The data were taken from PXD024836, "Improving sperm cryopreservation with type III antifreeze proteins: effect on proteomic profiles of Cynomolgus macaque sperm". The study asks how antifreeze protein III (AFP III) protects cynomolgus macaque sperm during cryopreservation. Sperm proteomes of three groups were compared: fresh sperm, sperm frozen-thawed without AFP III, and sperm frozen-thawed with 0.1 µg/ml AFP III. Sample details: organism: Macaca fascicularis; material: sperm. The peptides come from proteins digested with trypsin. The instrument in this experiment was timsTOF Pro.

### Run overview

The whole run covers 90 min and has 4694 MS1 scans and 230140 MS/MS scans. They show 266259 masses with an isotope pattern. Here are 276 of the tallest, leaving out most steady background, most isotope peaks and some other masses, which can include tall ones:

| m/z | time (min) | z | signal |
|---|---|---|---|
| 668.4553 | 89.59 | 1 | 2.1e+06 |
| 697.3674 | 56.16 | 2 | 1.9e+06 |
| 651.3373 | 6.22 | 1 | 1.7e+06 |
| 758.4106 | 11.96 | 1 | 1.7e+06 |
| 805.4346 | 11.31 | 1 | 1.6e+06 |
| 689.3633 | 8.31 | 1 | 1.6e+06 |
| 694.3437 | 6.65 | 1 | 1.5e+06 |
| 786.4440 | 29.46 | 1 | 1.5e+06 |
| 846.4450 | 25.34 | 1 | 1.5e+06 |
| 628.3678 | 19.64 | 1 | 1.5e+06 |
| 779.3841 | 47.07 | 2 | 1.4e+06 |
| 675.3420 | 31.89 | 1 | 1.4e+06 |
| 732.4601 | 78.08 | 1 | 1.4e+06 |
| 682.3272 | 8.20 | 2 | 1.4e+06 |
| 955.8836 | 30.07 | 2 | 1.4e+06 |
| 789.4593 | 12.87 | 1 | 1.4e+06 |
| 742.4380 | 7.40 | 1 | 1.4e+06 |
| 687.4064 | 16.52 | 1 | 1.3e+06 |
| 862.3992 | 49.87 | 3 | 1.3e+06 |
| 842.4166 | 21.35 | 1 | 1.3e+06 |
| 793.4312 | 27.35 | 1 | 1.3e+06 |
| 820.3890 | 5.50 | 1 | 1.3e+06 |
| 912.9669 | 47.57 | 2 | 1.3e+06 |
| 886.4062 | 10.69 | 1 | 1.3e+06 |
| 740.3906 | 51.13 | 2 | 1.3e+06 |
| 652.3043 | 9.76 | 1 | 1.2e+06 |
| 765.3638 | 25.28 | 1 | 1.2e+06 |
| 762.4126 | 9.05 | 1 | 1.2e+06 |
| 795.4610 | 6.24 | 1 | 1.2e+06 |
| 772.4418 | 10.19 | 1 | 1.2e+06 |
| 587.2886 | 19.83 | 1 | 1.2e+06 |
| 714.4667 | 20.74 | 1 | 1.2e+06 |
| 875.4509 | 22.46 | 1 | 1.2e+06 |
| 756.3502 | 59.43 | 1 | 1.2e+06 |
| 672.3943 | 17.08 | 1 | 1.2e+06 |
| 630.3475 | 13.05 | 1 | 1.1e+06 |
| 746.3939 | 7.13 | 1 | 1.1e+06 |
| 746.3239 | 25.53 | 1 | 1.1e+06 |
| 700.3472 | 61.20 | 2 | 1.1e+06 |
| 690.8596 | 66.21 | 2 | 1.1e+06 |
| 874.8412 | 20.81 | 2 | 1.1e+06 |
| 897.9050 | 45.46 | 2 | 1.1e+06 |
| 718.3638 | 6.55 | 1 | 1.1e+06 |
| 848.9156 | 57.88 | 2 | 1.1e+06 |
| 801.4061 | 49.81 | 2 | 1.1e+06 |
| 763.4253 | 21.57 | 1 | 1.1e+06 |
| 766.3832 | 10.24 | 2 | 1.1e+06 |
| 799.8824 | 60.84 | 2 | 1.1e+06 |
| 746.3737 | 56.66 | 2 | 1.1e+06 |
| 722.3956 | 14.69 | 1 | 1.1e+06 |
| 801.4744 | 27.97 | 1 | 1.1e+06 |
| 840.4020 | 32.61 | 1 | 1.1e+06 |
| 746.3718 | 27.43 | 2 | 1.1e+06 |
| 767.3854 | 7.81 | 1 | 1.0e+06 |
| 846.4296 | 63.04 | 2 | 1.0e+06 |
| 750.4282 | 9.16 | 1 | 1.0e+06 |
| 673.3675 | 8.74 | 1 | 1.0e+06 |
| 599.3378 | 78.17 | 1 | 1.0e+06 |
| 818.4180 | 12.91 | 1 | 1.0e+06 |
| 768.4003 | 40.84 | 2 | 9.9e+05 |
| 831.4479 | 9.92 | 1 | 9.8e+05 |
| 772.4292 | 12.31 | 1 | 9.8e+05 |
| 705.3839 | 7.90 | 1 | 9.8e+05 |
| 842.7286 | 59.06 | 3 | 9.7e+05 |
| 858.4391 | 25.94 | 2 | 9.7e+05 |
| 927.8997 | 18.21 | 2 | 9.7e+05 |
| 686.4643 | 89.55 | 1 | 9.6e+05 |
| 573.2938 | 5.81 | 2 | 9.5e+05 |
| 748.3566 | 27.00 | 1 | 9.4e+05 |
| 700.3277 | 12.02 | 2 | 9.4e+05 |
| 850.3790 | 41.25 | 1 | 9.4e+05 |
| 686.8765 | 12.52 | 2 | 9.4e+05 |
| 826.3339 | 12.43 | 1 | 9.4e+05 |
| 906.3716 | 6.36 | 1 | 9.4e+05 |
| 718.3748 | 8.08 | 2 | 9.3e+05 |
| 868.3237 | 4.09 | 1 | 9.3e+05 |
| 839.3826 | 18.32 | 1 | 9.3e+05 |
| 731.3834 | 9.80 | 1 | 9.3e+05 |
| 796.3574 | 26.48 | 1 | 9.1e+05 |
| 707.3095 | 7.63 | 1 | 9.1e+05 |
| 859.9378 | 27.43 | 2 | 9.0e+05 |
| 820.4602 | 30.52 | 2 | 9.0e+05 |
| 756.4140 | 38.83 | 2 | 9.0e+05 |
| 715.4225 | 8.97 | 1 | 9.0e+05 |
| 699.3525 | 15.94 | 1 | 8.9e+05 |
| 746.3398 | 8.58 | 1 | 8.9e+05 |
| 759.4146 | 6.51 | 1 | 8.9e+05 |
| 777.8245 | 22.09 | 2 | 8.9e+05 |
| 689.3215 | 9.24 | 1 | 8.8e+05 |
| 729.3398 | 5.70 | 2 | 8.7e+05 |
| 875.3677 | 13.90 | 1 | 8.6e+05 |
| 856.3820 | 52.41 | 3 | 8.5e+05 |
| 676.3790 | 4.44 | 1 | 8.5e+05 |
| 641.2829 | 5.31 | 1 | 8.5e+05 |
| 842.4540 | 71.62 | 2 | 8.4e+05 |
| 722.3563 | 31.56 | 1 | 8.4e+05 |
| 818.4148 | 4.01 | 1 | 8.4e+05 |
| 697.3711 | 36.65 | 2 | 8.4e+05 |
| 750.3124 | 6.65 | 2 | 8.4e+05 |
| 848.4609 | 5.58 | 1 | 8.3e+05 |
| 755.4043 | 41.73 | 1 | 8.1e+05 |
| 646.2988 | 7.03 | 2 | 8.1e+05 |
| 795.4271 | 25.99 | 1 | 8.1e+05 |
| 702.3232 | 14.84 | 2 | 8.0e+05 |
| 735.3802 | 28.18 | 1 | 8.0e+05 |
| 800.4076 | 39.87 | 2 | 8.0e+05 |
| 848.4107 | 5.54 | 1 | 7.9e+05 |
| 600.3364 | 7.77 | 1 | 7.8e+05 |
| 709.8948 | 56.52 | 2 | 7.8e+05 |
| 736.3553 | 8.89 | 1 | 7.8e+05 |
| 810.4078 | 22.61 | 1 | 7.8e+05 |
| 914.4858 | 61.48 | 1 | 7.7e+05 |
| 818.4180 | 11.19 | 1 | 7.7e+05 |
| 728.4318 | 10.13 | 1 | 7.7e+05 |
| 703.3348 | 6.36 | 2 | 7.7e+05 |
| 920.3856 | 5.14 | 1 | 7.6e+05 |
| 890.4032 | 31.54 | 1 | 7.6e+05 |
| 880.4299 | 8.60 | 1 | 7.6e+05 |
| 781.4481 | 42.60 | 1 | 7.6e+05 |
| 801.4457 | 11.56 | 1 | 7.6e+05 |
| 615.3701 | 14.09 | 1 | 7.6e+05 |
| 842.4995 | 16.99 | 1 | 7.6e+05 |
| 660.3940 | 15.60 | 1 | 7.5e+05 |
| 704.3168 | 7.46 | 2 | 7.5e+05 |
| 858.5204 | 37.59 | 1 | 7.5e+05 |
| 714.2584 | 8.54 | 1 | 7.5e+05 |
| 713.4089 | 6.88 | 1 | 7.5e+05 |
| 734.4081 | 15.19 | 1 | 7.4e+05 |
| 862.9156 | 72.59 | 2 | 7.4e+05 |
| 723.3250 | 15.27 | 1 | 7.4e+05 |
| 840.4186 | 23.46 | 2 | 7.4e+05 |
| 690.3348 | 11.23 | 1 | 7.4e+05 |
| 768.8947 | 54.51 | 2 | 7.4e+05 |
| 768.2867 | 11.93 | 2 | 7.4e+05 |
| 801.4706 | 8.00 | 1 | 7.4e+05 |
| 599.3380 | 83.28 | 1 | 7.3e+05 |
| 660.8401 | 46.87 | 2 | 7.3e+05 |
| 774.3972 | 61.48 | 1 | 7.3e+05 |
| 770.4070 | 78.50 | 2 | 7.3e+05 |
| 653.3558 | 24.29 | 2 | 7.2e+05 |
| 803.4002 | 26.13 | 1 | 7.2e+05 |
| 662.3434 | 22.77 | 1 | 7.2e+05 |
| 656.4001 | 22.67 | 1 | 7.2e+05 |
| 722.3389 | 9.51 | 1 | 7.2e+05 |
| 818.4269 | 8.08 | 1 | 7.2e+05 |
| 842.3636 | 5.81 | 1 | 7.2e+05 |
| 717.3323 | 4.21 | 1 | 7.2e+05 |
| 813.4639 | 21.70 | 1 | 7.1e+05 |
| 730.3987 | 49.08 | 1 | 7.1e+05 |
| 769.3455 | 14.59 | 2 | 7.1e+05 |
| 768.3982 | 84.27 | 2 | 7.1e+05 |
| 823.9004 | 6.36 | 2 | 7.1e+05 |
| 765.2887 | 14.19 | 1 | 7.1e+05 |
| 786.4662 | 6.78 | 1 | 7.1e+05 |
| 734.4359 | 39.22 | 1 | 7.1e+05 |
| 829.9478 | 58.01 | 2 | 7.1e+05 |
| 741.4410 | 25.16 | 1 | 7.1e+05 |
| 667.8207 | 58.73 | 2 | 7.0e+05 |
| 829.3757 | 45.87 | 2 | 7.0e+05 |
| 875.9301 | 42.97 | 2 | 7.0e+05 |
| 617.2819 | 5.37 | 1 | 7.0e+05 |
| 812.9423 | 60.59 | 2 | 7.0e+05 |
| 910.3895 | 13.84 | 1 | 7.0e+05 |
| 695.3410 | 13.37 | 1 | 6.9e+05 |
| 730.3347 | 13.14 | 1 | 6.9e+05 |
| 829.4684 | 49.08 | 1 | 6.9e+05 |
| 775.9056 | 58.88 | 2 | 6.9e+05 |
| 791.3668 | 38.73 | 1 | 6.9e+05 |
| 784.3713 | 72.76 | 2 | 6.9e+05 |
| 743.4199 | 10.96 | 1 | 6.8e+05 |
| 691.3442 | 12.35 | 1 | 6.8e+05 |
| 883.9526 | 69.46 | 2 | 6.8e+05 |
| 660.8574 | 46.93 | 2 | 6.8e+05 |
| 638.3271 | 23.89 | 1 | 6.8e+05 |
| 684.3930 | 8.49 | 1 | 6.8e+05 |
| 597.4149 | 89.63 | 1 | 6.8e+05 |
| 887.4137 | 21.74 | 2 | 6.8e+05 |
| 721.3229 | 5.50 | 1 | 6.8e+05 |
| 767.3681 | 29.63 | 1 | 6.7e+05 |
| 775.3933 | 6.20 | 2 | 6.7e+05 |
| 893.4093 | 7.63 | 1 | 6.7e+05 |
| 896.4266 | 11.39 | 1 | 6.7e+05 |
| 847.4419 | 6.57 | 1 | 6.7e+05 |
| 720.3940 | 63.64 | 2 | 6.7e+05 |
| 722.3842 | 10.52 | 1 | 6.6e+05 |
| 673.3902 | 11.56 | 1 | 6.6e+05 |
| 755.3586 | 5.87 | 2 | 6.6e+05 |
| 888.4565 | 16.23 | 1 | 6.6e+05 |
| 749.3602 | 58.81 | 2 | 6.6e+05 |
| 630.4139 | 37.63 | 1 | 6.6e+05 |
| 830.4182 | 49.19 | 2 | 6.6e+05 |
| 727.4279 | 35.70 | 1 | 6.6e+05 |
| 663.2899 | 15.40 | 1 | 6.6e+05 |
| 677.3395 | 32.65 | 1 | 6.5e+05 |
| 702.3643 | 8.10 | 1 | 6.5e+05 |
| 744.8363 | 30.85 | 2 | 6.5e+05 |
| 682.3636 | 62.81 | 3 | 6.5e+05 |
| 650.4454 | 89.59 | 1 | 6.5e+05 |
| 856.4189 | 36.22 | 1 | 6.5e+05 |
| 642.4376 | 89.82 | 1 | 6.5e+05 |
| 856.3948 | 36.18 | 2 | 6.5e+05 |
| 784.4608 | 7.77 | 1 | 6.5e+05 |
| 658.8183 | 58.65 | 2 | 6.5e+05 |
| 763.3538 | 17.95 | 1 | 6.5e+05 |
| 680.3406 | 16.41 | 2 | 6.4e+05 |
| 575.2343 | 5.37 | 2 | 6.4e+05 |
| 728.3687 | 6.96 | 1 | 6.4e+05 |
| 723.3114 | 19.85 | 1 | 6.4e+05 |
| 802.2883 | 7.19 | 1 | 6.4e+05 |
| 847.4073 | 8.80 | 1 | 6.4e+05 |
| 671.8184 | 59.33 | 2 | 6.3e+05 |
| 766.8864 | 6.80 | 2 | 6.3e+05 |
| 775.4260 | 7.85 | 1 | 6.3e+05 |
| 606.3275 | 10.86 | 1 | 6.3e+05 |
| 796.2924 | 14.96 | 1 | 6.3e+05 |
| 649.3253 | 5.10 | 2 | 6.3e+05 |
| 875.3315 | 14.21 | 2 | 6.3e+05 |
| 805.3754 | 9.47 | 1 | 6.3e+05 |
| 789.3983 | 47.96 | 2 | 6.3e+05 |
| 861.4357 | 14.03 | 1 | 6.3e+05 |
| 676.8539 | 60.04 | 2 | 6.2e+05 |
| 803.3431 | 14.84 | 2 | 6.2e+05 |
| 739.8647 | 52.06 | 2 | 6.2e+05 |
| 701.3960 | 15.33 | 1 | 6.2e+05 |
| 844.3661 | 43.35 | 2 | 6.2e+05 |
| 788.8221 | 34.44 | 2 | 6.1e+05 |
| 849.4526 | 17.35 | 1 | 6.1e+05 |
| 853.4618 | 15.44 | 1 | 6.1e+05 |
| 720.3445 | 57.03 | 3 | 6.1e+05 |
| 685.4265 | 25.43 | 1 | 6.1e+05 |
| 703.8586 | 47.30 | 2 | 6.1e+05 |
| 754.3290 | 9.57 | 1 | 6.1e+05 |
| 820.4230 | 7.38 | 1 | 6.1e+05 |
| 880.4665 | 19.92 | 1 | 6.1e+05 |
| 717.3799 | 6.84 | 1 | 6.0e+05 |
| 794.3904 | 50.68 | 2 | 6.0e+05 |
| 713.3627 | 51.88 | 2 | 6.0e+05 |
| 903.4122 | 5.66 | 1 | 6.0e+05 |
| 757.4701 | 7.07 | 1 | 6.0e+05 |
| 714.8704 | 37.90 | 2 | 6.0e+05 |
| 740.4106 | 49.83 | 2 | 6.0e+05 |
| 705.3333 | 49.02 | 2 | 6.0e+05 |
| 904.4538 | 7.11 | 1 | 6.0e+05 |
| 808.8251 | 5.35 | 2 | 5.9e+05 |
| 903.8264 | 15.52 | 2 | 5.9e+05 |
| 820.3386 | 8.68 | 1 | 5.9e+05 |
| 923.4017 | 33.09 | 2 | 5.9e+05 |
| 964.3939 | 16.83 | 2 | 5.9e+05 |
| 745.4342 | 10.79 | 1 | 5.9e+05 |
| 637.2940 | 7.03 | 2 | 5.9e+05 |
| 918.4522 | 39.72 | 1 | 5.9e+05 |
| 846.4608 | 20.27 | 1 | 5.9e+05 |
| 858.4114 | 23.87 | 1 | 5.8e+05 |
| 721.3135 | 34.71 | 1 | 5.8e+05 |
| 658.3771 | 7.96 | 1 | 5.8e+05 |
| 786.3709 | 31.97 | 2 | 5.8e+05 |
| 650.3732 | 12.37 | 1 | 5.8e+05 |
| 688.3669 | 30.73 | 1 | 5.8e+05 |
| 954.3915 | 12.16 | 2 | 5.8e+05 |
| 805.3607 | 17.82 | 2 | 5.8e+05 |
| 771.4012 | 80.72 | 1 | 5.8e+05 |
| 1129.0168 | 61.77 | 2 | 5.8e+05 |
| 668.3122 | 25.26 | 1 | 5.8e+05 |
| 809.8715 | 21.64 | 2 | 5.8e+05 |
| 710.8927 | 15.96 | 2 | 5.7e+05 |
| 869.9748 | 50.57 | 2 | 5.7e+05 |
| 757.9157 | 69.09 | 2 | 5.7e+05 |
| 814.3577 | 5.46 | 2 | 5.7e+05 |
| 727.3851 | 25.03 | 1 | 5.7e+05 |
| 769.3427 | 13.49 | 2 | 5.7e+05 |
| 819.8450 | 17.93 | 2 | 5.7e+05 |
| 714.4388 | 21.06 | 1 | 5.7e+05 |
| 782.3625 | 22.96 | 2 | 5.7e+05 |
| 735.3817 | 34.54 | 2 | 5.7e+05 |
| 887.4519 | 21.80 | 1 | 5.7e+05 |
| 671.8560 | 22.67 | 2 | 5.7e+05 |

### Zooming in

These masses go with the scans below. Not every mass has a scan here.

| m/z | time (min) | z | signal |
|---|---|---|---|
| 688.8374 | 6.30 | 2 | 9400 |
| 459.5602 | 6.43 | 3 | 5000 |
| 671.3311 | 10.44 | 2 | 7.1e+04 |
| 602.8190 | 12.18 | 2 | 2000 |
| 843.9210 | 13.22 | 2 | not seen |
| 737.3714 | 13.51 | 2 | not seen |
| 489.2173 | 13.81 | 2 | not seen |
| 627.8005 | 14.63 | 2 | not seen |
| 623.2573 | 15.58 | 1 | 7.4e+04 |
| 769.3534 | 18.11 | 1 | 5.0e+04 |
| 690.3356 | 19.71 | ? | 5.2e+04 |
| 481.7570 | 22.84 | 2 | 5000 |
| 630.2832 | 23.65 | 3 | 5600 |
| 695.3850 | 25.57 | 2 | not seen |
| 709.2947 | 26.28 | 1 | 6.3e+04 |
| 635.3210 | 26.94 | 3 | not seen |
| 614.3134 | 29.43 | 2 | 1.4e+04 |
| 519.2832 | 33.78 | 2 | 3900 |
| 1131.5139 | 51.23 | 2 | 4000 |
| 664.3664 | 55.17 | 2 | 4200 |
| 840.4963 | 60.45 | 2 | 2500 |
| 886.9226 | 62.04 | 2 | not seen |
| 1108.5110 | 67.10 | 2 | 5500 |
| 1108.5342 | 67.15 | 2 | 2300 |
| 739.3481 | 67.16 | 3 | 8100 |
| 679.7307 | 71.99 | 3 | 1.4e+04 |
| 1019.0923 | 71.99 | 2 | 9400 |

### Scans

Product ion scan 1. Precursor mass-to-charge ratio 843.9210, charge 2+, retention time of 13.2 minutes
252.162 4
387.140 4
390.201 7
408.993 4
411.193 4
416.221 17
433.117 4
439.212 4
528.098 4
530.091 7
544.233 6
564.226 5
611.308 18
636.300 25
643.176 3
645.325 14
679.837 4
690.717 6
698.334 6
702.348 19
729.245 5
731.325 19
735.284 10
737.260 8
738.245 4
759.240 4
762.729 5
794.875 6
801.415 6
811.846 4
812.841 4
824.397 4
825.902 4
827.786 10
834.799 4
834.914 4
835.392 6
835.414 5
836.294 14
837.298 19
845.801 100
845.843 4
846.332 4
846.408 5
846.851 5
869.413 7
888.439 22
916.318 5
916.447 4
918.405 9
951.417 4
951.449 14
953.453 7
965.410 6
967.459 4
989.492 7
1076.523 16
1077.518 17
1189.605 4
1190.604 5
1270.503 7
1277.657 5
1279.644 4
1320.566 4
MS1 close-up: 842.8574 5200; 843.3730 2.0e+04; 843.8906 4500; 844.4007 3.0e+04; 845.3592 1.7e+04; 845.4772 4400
Fragment assignments:
mz,ion
390.201,y(3)
411.193,b(4)
611.308,b(6)
645.325,y(6)
698.334,b(7)
702.348,y(7)
801.415,y(8)
834.914,parent-18^2
835.392,parent-17^2
835.414,parent-18^2+i
888.439,y(9)
989.492,y(10)
1076.523,y(11)
1077.518,y(11)+i
1189.605,y(12)
1190.604,y(12)+i
Candidate: GPQQSISTSVGPSASQR - 99%

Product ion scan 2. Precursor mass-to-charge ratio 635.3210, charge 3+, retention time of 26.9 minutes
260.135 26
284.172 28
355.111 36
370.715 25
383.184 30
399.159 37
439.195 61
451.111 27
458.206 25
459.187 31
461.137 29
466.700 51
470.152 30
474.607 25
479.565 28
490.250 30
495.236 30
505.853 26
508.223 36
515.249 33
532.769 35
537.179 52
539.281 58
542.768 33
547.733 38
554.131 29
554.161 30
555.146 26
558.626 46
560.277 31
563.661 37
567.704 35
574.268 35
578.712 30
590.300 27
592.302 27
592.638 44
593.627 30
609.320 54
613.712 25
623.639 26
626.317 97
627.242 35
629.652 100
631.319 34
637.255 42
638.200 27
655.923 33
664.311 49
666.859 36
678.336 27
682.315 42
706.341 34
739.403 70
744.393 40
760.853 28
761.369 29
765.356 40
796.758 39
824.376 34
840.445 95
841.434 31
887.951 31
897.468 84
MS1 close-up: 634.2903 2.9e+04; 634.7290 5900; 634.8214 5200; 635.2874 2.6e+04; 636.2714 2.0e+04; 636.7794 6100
Fragment assignments:
mz,ion
284.172,y(2)
399.159,b(3)-18
439.195,b(7)-17^2
495.236,b(8)-18^2
558.626,y(14)^3
574.268,b(10)-18^2
592.302,y(15)^3
592.638,y(15)^3+i
626.317,y(5)
629.652,parent-17^3
664.311,b(5)-18
666.859,y(12)-18^2
682.315,b(5)
739.403,y(6)
744.393,y(13)^2
761.369,b(13)^2
840.445,y(7)
887.951,y(15)^2
897.468,y(8)
Candidate: ETWHKPDLGTLENVHK - 99%

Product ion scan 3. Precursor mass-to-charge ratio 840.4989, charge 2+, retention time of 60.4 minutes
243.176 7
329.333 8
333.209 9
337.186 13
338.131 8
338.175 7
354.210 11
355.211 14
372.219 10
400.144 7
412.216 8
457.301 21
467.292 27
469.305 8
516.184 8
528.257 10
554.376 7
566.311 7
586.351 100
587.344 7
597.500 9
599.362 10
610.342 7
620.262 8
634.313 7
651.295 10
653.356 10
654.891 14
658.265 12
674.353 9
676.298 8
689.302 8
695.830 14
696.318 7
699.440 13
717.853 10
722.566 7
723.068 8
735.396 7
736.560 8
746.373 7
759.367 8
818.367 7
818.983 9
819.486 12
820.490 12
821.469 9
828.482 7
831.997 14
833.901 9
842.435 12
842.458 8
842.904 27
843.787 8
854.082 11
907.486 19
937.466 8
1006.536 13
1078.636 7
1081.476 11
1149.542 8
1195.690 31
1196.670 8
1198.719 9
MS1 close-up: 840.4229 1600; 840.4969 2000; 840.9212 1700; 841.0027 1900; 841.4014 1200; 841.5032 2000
Fragment assignments:
mz,ion
243.176,a(2)
333.209,y(3)
354.210,b(3)-18
372.219,b(3)
467.292,b(4)-18
586.351,y(6)
587.344,b(11)-18^2
654.891,y(13)^2
699.440,y(7)
1195.690,y(12)
Candidate: K(carb)VTLPAISQIPGVSVK - 40%; alternatively other - 60%

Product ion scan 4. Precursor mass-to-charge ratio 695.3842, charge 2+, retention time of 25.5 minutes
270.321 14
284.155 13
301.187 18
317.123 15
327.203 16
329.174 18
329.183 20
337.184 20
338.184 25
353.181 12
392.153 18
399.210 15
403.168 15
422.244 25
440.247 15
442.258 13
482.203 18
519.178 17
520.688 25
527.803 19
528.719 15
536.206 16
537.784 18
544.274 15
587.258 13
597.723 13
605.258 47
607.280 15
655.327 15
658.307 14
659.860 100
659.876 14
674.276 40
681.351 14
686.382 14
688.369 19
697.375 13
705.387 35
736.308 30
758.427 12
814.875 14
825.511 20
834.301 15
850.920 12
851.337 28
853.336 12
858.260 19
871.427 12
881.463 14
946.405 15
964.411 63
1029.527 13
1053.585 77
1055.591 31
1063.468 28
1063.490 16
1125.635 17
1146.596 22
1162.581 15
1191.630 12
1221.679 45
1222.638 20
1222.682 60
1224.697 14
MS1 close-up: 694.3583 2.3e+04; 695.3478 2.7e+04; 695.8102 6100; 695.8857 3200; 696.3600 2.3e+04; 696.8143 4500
Fragment assignments:
mz,ion
337.184,b(4)
659.876,y(14)^2
686.382,parent-18^2
705.387,b(8)
1029.527,b(12)-18
1053.585,y(11)
1146.596,b(13)
1221.679,y(13)
1222.682,y(13)+i
Candidate: APPAPLASAPSSVPK - 90%

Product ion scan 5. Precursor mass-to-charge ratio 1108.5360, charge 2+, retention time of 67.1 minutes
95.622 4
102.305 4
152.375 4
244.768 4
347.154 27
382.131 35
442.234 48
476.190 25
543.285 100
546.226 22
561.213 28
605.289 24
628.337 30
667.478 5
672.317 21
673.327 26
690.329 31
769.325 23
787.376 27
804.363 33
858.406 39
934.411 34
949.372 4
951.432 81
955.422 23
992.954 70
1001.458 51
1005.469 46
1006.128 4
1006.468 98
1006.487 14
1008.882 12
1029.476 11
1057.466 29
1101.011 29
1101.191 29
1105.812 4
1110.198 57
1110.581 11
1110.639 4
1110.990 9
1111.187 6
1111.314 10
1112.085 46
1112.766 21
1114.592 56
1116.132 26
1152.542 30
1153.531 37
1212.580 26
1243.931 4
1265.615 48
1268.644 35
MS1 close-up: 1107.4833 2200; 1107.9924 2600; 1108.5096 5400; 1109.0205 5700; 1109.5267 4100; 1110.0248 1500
Fragment assignments:
mz,ion
442.234,y(4)
543.285,y(5)
672.317,b(7)-18
690.329,b(7)
804.363,b(8)
858.406,y(7)
934.411,b(9)-17
951.432,b(9)
992.954,y(17)-17^2
1001.458,y(17)^2
1005.469,y(8)
1152.542,y(9)
1265.615,y(10)
Candidate: TITGSETNFLFFWETHGTK - 90%

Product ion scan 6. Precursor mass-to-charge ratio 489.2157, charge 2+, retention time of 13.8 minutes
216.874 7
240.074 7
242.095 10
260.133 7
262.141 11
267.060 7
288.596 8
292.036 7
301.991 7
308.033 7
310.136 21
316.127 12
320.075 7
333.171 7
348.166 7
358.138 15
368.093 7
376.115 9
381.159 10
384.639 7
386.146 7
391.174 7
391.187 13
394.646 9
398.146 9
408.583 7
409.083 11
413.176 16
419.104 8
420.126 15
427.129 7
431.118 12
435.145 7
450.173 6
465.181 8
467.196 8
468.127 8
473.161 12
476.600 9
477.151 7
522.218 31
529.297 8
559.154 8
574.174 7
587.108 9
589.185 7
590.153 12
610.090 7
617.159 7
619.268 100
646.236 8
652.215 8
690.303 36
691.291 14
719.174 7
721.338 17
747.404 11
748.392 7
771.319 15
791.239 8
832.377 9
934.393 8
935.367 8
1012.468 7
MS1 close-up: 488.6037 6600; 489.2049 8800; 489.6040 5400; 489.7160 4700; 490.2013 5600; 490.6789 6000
Fragment assignments:
mz,ion
262.141,y(2)
391.187,y(3)
522.218,y(4)
Candidate: SPPSSMEDK - 30%; alternatively other - 70%

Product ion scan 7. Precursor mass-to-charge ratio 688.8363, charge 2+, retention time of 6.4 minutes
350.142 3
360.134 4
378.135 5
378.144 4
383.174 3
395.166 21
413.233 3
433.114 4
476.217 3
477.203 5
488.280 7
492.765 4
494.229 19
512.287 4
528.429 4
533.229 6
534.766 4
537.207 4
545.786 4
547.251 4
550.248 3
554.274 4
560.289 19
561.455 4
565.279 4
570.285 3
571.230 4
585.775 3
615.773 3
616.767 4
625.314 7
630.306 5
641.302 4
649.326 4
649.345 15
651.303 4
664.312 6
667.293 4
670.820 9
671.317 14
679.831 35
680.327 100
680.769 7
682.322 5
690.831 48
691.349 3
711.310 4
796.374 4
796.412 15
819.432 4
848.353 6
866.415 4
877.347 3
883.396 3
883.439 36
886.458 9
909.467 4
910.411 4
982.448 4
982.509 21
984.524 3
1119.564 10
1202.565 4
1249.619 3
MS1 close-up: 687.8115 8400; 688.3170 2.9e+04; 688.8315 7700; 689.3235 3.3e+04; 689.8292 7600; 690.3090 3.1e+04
Fragment assignments:
mz,ion
378.135,b(3)-17
395.166,b(3)
476.217,b(4)-18
477.203,b(4)-17
494.229,b(4)
512.287,y(4)
560.289,y(9)^2
649.345,y(5)
679.831,parent-18^2
680.327,parent-17^2
711.310,b(6)-17
796.412,y(6)
848.353,b(7)-17
866.415,y(7)-17
883.439,y(7)
982.509,y(8)
1119.564,y(9)
1202.565,b(10)
Candidate: QEHVSFHHSIR - 99%

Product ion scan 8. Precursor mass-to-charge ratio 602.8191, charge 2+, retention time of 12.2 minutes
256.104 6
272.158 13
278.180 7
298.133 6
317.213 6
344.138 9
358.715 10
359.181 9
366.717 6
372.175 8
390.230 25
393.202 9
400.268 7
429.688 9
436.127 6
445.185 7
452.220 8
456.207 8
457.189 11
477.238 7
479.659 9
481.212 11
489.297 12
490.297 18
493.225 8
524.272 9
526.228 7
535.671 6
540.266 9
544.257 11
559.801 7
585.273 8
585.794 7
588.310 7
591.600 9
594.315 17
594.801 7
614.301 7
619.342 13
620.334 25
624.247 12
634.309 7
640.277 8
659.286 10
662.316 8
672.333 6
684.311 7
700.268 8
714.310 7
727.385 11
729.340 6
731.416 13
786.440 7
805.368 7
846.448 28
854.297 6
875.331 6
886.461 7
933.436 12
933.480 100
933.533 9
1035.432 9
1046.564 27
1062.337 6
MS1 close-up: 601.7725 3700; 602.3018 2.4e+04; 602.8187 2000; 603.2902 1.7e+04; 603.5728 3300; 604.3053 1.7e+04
Fragment assignments:
mz,ion
272.158,b(3)
390.230,y(3)
456.207,b(5)-18
489.297,y(4)
731.416,y(6)
846.448,y(7)
933.480,y(8)
1046.564,y(9)
Candidate: SAISDIEVDKK - 99%

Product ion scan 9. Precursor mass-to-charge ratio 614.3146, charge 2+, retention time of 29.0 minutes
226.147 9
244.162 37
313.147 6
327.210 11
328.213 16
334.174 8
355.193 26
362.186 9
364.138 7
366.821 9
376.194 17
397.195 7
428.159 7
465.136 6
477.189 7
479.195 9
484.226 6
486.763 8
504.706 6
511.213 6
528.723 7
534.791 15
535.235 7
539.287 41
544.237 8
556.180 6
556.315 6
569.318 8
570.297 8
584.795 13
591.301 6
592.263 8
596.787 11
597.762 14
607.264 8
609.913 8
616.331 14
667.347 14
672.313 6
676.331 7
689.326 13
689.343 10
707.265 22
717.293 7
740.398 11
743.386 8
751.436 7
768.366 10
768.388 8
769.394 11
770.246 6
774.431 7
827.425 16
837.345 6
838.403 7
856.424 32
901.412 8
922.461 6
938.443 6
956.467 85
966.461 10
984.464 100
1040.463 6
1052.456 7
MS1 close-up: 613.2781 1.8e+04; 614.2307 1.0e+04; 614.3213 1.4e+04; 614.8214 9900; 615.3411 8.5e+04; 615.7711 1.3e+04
Fragment assignments:
mz,ion
244.162,y(2)
327.210,b(3)
334.174,b(6)^2
355.193,y(3)-18
376.194,b(7)-17^2
484.226,b(9)-17^2
539.287,b(5)
667.347,b(6)
672.313,y(6)-17
689.343,y(6)
740.398,a(7)
768.388,b(7)
838.403,b(8)-17
901.412,y(8)
956.467,a(9)
966.461,b(9)-18
984.464,b(9)
Candidate: GIRPDQTSEPK - 98%

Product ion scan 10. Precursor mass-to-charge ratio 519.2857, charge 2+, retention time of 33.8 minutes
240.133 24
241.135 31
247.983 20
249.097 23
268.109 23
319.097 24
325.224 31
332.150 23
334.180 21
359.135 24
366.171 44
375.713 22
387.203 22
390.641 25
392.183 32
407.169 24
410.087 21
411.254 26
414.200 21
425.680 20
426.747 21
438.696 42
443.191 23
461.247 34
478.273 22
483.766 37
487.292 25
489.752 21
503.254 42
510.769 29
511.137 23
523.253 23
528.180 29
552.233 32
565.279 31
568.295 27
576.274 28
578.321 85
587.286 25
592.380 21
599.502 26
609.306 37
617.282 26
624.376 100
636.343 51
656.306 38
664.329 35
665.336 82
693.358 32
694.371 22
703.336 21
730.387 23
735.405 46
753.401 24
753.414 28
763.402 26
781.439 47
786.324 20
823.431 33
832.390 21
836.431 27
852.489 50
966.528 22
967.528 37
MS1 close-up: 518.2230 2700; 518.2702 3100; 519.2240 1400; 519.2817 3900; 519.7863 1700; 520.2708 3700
Fragment assignments:
mz,ion
366.171,int(VEH)
414.200,b(4)
426.747,y(7)^2
478.273,int(HLVQ)
483.766,y(8)^2
510.769,parent-17^2
624.376,y(5)
636.343,a(6)
664.329,b(6)
735.405,y(6)-18
753.414,y(6)
763.402,b(7)
852.489,y(7)
966.528,y(8)
Candidate: ANVEHLVQK - 99%

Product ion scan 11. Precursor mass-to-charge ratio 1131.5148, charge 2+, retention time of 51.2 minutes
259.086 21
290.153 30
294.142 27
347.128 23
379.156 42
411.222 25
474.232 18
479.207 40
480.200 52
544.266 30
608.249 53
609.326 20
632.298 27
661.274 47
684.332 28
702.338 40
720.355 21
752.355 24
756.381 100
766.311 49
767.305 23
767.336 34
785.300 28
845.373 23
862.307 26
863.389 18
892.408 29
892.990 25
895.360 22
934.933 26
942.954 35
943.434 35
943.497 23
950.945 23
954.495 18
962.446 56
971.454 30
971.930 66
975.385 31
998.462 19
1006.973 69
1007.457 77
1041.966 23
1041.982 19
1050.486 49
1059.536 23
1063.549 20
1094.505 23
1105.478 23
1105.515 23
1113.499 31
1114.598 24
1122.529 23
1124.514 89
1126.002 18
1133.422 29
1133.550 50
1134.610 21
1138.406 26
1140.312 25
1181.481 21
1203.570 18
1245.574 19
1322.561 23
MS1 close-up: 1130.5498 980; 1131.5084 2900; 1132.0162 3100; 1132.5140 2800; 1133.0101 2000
Fragment assignments:
mz,ion
411.222,b(4)
474.232,int(FPTQ)
479.207,y(6)
608.249,y(7)
609.326,b(6)
661.274,y(8)-18
756.381,b(7)
766.311,y(9)
895.360,y(10)
954.495,b(9)
1105.478,y(12)-18
1122.529,parent-18^2
Candidate: EPLAPTFPTQGVEESAETGASSG - 90%

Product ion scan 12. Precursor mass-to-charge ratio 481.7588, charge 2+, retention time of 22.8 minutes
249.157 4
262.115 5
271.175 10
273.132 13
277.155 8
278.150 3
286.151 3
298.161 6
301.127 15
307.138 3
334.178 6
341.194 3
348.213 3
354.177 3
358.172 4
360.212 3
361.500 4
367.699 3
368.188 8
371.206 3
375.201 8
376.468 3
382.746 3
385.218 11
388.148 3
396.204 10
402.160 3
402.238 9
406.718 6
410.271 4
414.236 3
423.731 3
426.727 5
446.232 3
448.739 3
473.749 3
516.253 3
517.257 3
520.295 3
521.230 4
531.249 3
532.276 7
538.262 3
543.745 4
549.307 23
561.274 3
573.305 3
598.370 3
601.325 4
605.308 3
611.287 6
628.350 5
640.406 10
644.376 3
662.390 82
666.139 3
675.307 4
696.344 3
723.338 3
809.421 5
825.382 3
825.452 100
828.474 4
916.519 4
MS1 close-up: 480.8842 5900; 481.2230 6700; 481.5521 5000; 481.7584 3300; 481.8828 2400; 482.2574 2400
Fragment assignments:
mz,ion
262.115,int(FN)
271.175,y(2)-17
273.132,a(2)
301.127,b(2)
375.201,int(LFN)
385.218,y(3)-17
402.238,y(3)
532.276,y(4)-17
538.262,int(YLFN)
549.307,y(4)
561.274,b(4)
662.390,y(5)
825.452,y(6)
Candidate: HYLFNLR - 50%; alternatively HYIFNLR - 50%

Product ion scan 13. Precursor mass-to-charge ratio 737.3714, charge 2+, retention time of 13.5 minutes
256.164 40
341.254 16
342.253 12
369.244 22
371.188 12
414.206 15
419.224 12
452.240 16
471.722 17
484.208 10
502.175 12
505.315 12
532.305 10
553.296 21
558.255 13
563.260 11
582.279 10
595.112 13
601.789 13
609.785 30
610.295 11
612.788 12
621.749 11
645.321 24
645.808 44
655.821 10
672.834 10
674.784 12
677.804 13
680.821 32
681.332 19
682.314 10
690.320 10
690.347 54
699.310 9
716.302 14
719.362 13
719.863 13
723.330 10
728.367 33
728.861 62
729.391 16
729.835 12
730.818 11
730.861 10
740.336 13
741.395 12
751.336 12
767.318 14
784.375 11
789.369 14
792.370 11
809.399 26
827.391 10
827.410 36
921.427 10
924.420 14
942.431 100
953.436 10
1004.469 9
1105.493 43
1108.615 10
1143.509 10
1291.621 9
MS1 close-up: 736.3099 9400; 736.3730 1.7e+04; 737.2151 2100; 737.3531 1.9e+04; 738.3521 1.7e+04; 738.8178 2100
Fragment assignments:
mz,ion
256.164,b(3)
369.244,b(4)
414.206,y(7)^2
419.224,int(AALY)
452.240,y(4)
471.722,y(8)^2
532.305,b(5)
553.296,y(5)
582.279,b(11)-17^2
609.785,y(10)^2
645.321,y(11)^2
680.821,y(12)^2
690.347,y(6)
728.367,parent-18^2
728.861,parent-17^2
784.375,b(7)
809.399,y(7)-18
827.410,y(7)
924.420,y(8)-18
942.431,y(8)
1004.469,b(9)-18
1105.493,y(9)
Candidate: LAALYN(deam)HHTGTFK - 99%

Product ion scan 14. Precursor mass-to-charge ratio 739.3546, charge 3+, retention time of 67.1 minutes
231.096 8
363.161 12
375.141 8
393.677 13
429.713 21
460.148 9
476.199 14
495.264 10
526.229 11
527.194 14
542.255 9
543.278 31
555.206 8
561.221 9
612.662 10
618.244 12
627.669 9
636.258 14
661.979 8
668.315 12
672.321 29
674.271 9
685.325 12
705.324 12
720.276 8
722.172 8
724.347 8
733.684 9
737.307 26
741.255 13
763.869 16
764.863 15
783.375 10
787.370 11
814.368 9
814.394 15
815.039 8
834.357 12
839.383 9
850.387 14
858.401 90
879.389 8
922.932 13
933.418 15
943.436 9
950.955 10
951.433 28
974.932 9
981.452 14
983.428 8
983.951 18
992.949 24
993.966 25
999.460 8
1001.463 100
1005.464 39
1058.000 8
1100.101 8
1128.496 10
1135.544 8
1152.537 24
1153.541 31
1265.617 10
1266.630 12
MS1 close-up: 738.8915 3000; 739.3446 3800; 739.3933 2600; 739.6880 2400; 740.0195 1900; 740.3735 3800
Same neutral mass as scan 5, in a different charge state and at about the same time. The peaks in common include that scan's b(9), y(5), y(7), y(8), y(9), y(10) and y(17)^2.
Fragment assignments:
mz,ion
231.096,int(ET)
363.161,int(TNF)
543.278,y(5)
672.321,y(6)
733.684,parent-17^3
763.869,y(12)^2
814.394,y(13)^2
858.401,y(7)
933.418,b(9)-18
951.433,b(9)
992.949,y(17)-17^2
1001.463,y(17)^2
1005.464,y(8)
1058.000,y(18)^2
1152.537,y(9)
1153.541,y(9)+i
1265.617,y(10)
1266.630,y(10)+i
Candidate: TITGSETNFLFFWETHGTK - 99%

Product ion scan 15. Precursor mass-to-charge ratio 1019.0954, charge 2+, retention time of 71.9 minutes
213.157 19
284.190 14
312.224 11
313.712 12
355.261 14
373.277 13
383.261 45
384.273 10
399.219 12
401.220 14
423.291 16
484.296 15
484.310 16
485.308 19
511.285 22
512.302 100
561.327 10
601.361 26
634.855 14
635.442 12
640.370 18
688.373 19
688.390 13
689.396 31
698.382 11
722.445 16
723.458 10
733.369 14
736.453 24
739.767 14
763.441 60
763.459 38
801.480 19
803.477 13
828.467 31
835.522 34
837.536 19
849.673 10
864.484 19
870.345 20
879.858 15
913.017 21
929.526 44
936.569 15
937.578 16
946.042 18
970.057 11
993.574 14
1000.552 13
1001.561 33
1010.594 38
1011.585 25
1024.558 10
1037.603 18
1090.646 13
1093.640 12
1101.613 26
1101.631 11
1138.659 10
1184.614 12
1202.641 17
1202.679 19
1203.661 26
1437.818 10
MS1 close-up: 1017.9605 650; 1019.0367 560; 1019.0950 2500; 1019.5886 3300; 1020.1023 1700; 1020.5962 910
Fragment assignments:
mz,ion
213.157,b(2)
312.224,b(3)
373.277,y(3)
383.261,b(4)
484.310,a(5)
512.302,b(5)
601.361,y(6)
688.390,y(7)
722.445,b(7)
763.459,y(15)^2
801.480,y(8)
835.522,b(8)
913.017,y(18)^2
929.526,y(9)
936.569,b(9)
937.578,b(9)+i
1000.552,y(10)
1010.594,parent-17^2
1037.603,b(10)
1090.646,b(11)-18
1101.631,y(11)
1202.679,y(12)
Candidate: VLVAEPLLTTAQISGGNLLK - 99%

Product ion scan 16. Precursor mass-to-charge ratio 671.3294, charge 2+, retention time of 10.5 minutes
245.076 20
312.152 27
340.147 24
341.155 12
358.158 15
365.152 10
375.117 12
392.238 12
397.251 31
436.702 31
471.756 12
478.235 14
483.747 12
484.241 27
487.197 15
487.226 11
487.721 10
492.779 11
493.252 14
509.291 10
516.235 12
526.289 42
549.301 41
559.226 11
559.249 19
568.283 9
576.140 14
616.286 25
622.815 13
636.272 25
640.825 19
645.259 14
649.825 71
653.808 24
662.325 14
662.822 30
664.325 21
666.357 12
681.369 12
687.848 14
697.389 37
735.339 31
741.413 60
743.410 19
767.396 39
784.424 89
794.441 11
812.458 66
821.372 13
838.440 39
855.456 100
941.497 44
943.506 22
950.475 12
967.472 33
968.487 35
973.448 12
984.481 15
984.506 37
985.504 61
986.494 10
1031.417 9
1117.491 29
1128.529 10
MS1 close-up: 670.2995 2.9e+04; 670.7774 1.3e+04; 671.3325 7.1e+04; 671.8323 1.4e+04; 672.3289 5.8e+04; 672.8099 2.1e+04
Fragment assignments:
mz,ion
245.076,b(2)
340.147,b(3)-18
358.158,b(3)
397.251,y(3)
483.747,y(8)-18^2
484.241,y(8)-17^2
487.197,b(4)
526.289,y(4)
549.301,y(9)^2
645.259,b(6)
662.325,parent-18^2
662.822,parent-17^2
697.389,y(5)
767.396,y(6)-17
784.424,y(6)
838.440,y(7)-17
855.456,y(7)
967.472,y(8)-17
984.506,y(8)
Candidate: EDIEASK(carb)EHLK - 90%

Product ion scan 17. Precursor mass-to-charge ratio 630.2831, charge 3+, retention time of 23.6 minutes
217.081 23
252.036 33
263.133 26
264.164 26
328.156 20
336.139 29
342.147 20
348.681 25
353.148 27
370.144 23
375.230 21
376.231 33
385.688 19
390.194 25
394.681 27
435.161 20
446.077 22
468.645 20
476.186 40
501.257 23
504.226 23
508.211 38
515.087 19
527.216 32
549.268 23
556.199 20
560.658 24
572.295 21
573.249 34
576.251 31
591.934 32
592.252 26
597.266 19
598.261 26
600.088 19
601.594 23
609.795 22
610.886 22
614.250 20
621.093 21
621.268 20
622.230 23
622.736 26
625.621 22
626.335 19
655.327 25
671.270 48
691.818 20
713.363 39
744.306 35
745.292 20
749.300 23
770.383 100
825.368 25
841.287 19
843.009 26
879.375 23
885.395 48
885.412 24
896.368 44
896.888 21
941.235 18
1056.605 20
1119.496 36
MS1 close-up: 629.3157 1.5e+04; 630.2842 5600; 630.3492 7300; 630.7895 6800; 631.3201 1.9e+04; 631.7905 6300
Fragment assignments:
mz,ion
336.139,b(6)^2
348.681,y(6)-17^2
353.148,b(4)-18
375.230,y(3)
385.688,y(7)^2
508.211,b(5)
609.795,y(11)^2
626.335,y(5)
671.270,b(6)
713.363,y(6)
749.300,b(14)-17^2
770.383,y(7)
885.412,y(8)
1119.496,y(10)
Candidate: PGESHYVSFDGSNHSIR - 90%

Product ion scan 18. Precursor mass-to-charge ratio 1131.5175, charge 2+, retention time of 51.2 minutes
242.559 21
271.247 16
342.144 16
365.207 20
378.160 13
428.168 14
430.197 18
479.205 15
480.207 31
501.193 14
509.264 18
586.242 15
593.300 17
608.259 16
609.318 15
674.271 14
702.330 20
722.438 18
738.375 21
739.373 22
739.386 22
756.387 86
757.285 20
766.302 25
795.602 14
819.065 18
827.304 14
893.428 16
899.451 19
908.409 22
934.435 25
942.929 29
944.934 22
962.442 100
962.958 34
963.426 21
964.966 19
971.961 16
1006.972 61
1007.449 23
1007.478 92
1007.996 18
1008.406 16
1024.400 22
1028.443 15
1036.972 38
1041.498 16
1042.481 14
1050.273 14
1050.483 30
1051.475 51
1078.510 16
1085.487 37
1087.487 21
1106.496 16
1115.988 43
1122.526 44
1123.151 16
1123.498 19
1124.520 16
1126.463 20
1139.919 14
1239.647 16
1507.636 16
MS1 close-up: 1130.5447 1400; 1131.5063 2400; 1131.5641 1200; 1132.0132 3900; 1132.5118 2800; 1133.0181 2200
The same precursor as scan 11 and at about the same time. The peaks in common include that scan's b(6), b(7) and y(6).
Fragment assignments:
mz,ion
378.160,y(5)
479.205,y(6)
609.318,b(6)
738.375,b(7)-18
756.387,b(7)
1024.400,y(11)
Candidate: EPLAPTFPTQGVEESAETGASSG - 90%

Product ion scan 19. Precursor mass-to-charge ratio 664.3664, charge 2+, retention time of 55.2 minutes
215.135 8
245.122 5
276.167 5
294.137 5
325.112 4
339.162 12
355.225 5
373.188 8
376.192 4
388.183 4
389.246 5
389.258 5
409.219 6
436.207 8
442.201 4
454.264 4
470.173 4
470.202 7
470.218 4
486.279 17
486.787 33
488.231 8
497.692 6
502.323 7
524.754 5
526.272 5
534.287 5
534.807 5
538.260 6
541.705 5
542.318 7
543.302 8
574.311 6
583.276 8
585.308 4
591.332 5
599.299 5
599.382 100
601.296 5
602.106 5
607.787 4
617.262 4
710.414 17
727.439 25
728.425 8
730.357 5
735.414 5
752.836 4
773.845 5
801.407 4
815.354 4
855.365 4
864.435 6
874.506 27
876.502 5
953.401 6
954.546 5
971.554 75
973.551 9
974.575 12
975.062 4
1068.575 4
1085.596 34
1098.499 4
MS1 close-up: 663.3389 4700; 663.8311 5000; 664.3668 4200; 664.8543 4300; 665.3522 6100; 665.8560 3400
Fragment assignments:
mz,ion
215.135,a(2)
276.167,y(2)
339.162,b(3)-18
389.246,y(3)
486.279,y(8)^2
502.323,y(4)
543.302,y(9)^2
583.276,b(5)-18
591.332,y(10)-17^2
599.382,y(5)
601.296,b(5)
710.414,y(6)-17
727.439,y(6)
874.506,y(7)
971.554,y(8)
1068.575,y(9)-17
1085.596,y(9)
Candidate: EINPFQPLITR - 99%

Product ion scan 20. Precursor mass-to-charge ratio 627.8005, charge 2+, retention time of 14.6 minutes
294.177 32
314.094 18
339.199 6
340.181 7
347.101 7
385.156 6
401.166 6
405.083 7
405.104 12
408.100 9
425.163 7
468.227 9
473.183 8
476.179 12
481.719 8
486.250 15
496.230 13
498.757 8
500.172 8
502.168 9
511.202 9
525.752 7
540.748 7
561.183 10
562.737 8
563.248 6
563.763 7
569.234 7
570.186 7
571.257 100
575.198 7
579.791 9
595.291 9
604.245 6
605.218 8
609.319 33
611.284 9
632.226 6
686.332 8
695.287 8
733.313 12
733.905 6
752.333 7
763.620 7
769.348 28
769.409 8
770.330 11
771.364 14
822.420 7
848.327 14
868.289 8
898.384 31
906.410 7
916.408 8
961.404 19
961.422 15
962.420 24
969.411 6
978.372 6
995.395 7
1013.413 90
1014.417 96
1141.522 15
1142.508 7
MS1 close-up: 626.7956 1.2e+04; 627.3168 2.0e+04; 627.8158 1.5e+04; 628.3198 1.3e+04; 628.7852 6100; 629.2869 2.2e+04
Fragment assignments:
mz,ion
294.177,y(2)
339.199,b(3)-18
340.181,b(3)-17
405.104,int(DEC(cam))
476.179,int(C(cam)LSD)
486.250,b(4)
496.230,y(4)
562.737,y(9)-17^2
571.257,y(9)^2
609.319,y(5)
769.348,y(6)
898.384,y(7)
961.422,b(8)
995.395,y(8)-18
1013.413,y(8)
1014.417,y(8)+i
1141.522,y(9)
Candidate: LKDEC(cam)LSDFK - 99%

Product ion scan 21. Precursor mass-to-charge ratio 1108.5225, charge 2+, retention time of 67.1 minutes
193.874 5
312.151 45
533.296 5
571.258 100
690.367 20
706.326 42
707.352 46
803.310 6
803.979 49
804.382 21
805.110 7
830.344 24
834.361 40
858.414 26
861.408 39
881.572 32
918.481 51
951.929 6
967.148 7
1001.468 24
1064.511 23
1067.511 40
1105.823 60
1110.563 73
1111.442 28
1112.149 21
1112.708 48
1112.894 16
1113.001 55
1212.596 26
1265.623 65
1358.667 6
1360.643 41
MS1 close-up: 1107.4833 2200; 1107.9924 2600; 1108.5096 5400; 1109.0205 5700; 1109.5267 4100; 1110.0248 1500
Same neutral mass as scan 14, in a different charge state and at about the same time. The peaks in common include scan 14's y(7), y(10) and y(17)^2.
Fragment assignments:
mz,ion
804.382,b(8)
858.414,y(7)
1001.468,y(17)^2
1064.511,b(10)
1265.623,y(10)
1358.667,b(12)
Candidate: TITGSETNFLFFWETHGTK - 90%

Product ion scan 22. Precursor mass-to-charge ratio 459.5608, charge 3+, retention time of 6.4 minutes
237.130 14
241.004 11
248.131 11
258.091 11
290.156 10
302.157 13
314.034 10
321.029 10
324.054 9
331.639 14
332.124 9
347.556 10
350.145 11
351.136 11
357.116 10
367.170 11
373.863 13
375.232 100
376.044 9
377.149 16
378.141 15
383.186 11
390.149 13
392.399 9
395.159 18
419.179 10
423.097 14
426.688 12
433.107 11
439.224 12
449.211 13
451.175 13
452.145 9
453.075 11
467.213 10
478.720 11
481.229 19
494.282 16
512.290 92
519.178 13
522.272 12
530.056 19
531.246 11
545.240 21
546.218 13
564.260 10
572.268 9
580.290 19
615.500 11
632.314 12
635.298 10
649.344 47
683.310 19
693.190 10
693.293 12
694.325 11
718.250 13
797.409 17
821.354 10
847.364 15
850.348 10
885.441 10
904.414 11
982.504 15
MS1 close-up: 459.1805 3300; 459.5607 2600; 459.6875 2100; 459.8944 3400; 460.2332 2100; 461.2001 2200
Same neutral mass as scan 7, in a different charge state and at about the same time. Shared peaks include that scan's b(3), y(4), y(5) and y(8).
Fragment assignments:
mz,ion
248.131,y(4)-17^2
367.170,a(3)
373.863,y(9)^3
375.232,y(3)
377.149,b(3)-18
378.141,b(3)-17
395.159,b(3)
494.282,y(4)-18
512.290,y(4)
545.240,b(9)^2
632.314,y(5)-17
649.344,y(5)
847.364,b(7)-18
982.504,y(8)
Candidate: QEHVSFHHSIR - 99%

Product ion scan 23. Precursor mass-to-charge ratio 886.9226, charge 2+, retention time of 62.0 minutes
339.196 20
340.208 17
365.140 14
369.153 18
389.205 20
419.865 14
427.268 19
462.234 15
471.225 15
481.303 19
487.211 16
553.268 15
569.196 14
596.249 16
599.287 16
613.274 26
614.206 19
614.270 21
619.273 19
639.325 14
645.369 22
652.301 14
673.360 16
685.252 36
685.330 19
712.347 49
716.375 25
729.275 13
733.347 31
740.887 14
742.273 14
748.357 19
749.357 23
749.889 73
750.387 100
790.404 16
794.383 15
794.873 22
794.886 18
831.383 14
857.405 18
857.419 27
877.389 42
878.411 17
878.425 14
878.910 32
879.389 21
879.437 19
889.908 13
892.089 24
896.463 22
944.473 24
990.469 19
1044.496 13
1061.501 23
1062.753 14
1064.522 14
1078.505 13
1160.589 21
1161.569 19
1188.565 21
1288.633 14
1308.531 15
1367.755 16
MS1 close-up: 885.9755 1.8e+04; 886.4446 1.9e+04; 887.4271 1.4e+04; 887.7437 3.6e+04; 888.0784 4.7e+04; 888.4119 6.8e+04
Fragment assignments:
mz,ion
596.249,b(5)-17
613.274,b(5)
712.347,b(6)
740.887,y(12)-18^2
748.357,y(5)
749.889,y(12)^2
750.387,y(12)^2+i
877.389,y(6)
878.425,parent-17^2
879.437,b(8)-17
896.463,b(8)
990.469,y(7)
1044.496,y(8)-17
1061.501,y(8)
1160.589,y(9)
1288.633,y(10)
Candidate: NC(cam)PLQVALEC(cam)LYHR - 99%

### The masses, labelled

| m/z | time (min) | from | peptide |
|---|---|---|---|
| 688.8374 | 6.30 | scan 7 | QEHVSFHHSIR |
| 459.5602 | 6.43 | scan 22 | QEHVSFHHSIR |
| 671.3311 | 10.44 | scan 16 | EDIEASK(carb)EHLK |
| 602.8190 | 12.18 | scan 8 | SAISDIEVDKK |
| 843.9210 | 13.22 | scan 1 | GPQQSISTSVGPSASQR |
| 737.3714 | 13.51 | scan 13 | LAALYN(deam)HHTGTFK |
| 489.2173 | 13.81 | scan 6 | SPPSSMEDK (only a guess) |
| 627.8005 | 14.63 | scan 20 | LKDEC(cam)LSDFK |
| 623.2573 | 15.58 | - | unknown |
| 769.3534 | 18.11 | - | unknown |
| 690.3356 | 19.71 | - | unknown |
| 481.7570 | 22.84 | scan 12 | HYLFNLR (I or L uncertain) |
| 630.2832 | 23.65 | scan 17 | PGESHYVSFDGSNHSIR |
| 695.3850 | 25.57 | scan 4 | APPAPLASAPSSVPK |
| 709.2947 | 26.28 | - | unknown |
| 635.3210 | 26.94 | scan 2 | ETWHKPDLGTLENVHK |
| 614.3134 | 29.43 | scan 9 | GIRPDQTSEPK |
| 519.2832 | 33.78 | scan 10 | ANVEHLVQK |
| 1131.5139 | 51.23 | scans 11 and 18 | EPLAPTFPTQGVEESAETGASSG |
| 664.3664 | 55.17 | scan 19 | EINPFQPLITR |
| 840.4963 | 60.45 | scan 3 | K(carb)VTLPAISQIPGVSVK (only a guess) |
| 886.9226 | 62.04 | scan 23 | NC(cam)PLQVALEC(cam)LYHR |
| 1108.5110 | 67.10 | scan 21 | TITGSETNFLFFWETHGTK |
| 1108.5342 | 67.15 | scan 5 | TITGSETNFLFFWETHGTK |
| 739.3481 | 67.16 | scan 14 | TITGSETNFLFFWETHGTK |
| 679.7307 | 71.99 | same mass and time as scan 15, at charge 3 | VLVAEPLLTTAQISGGNLLK |
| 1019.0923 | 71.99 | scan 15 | VLVAEPLLTTAQISGGNLLK |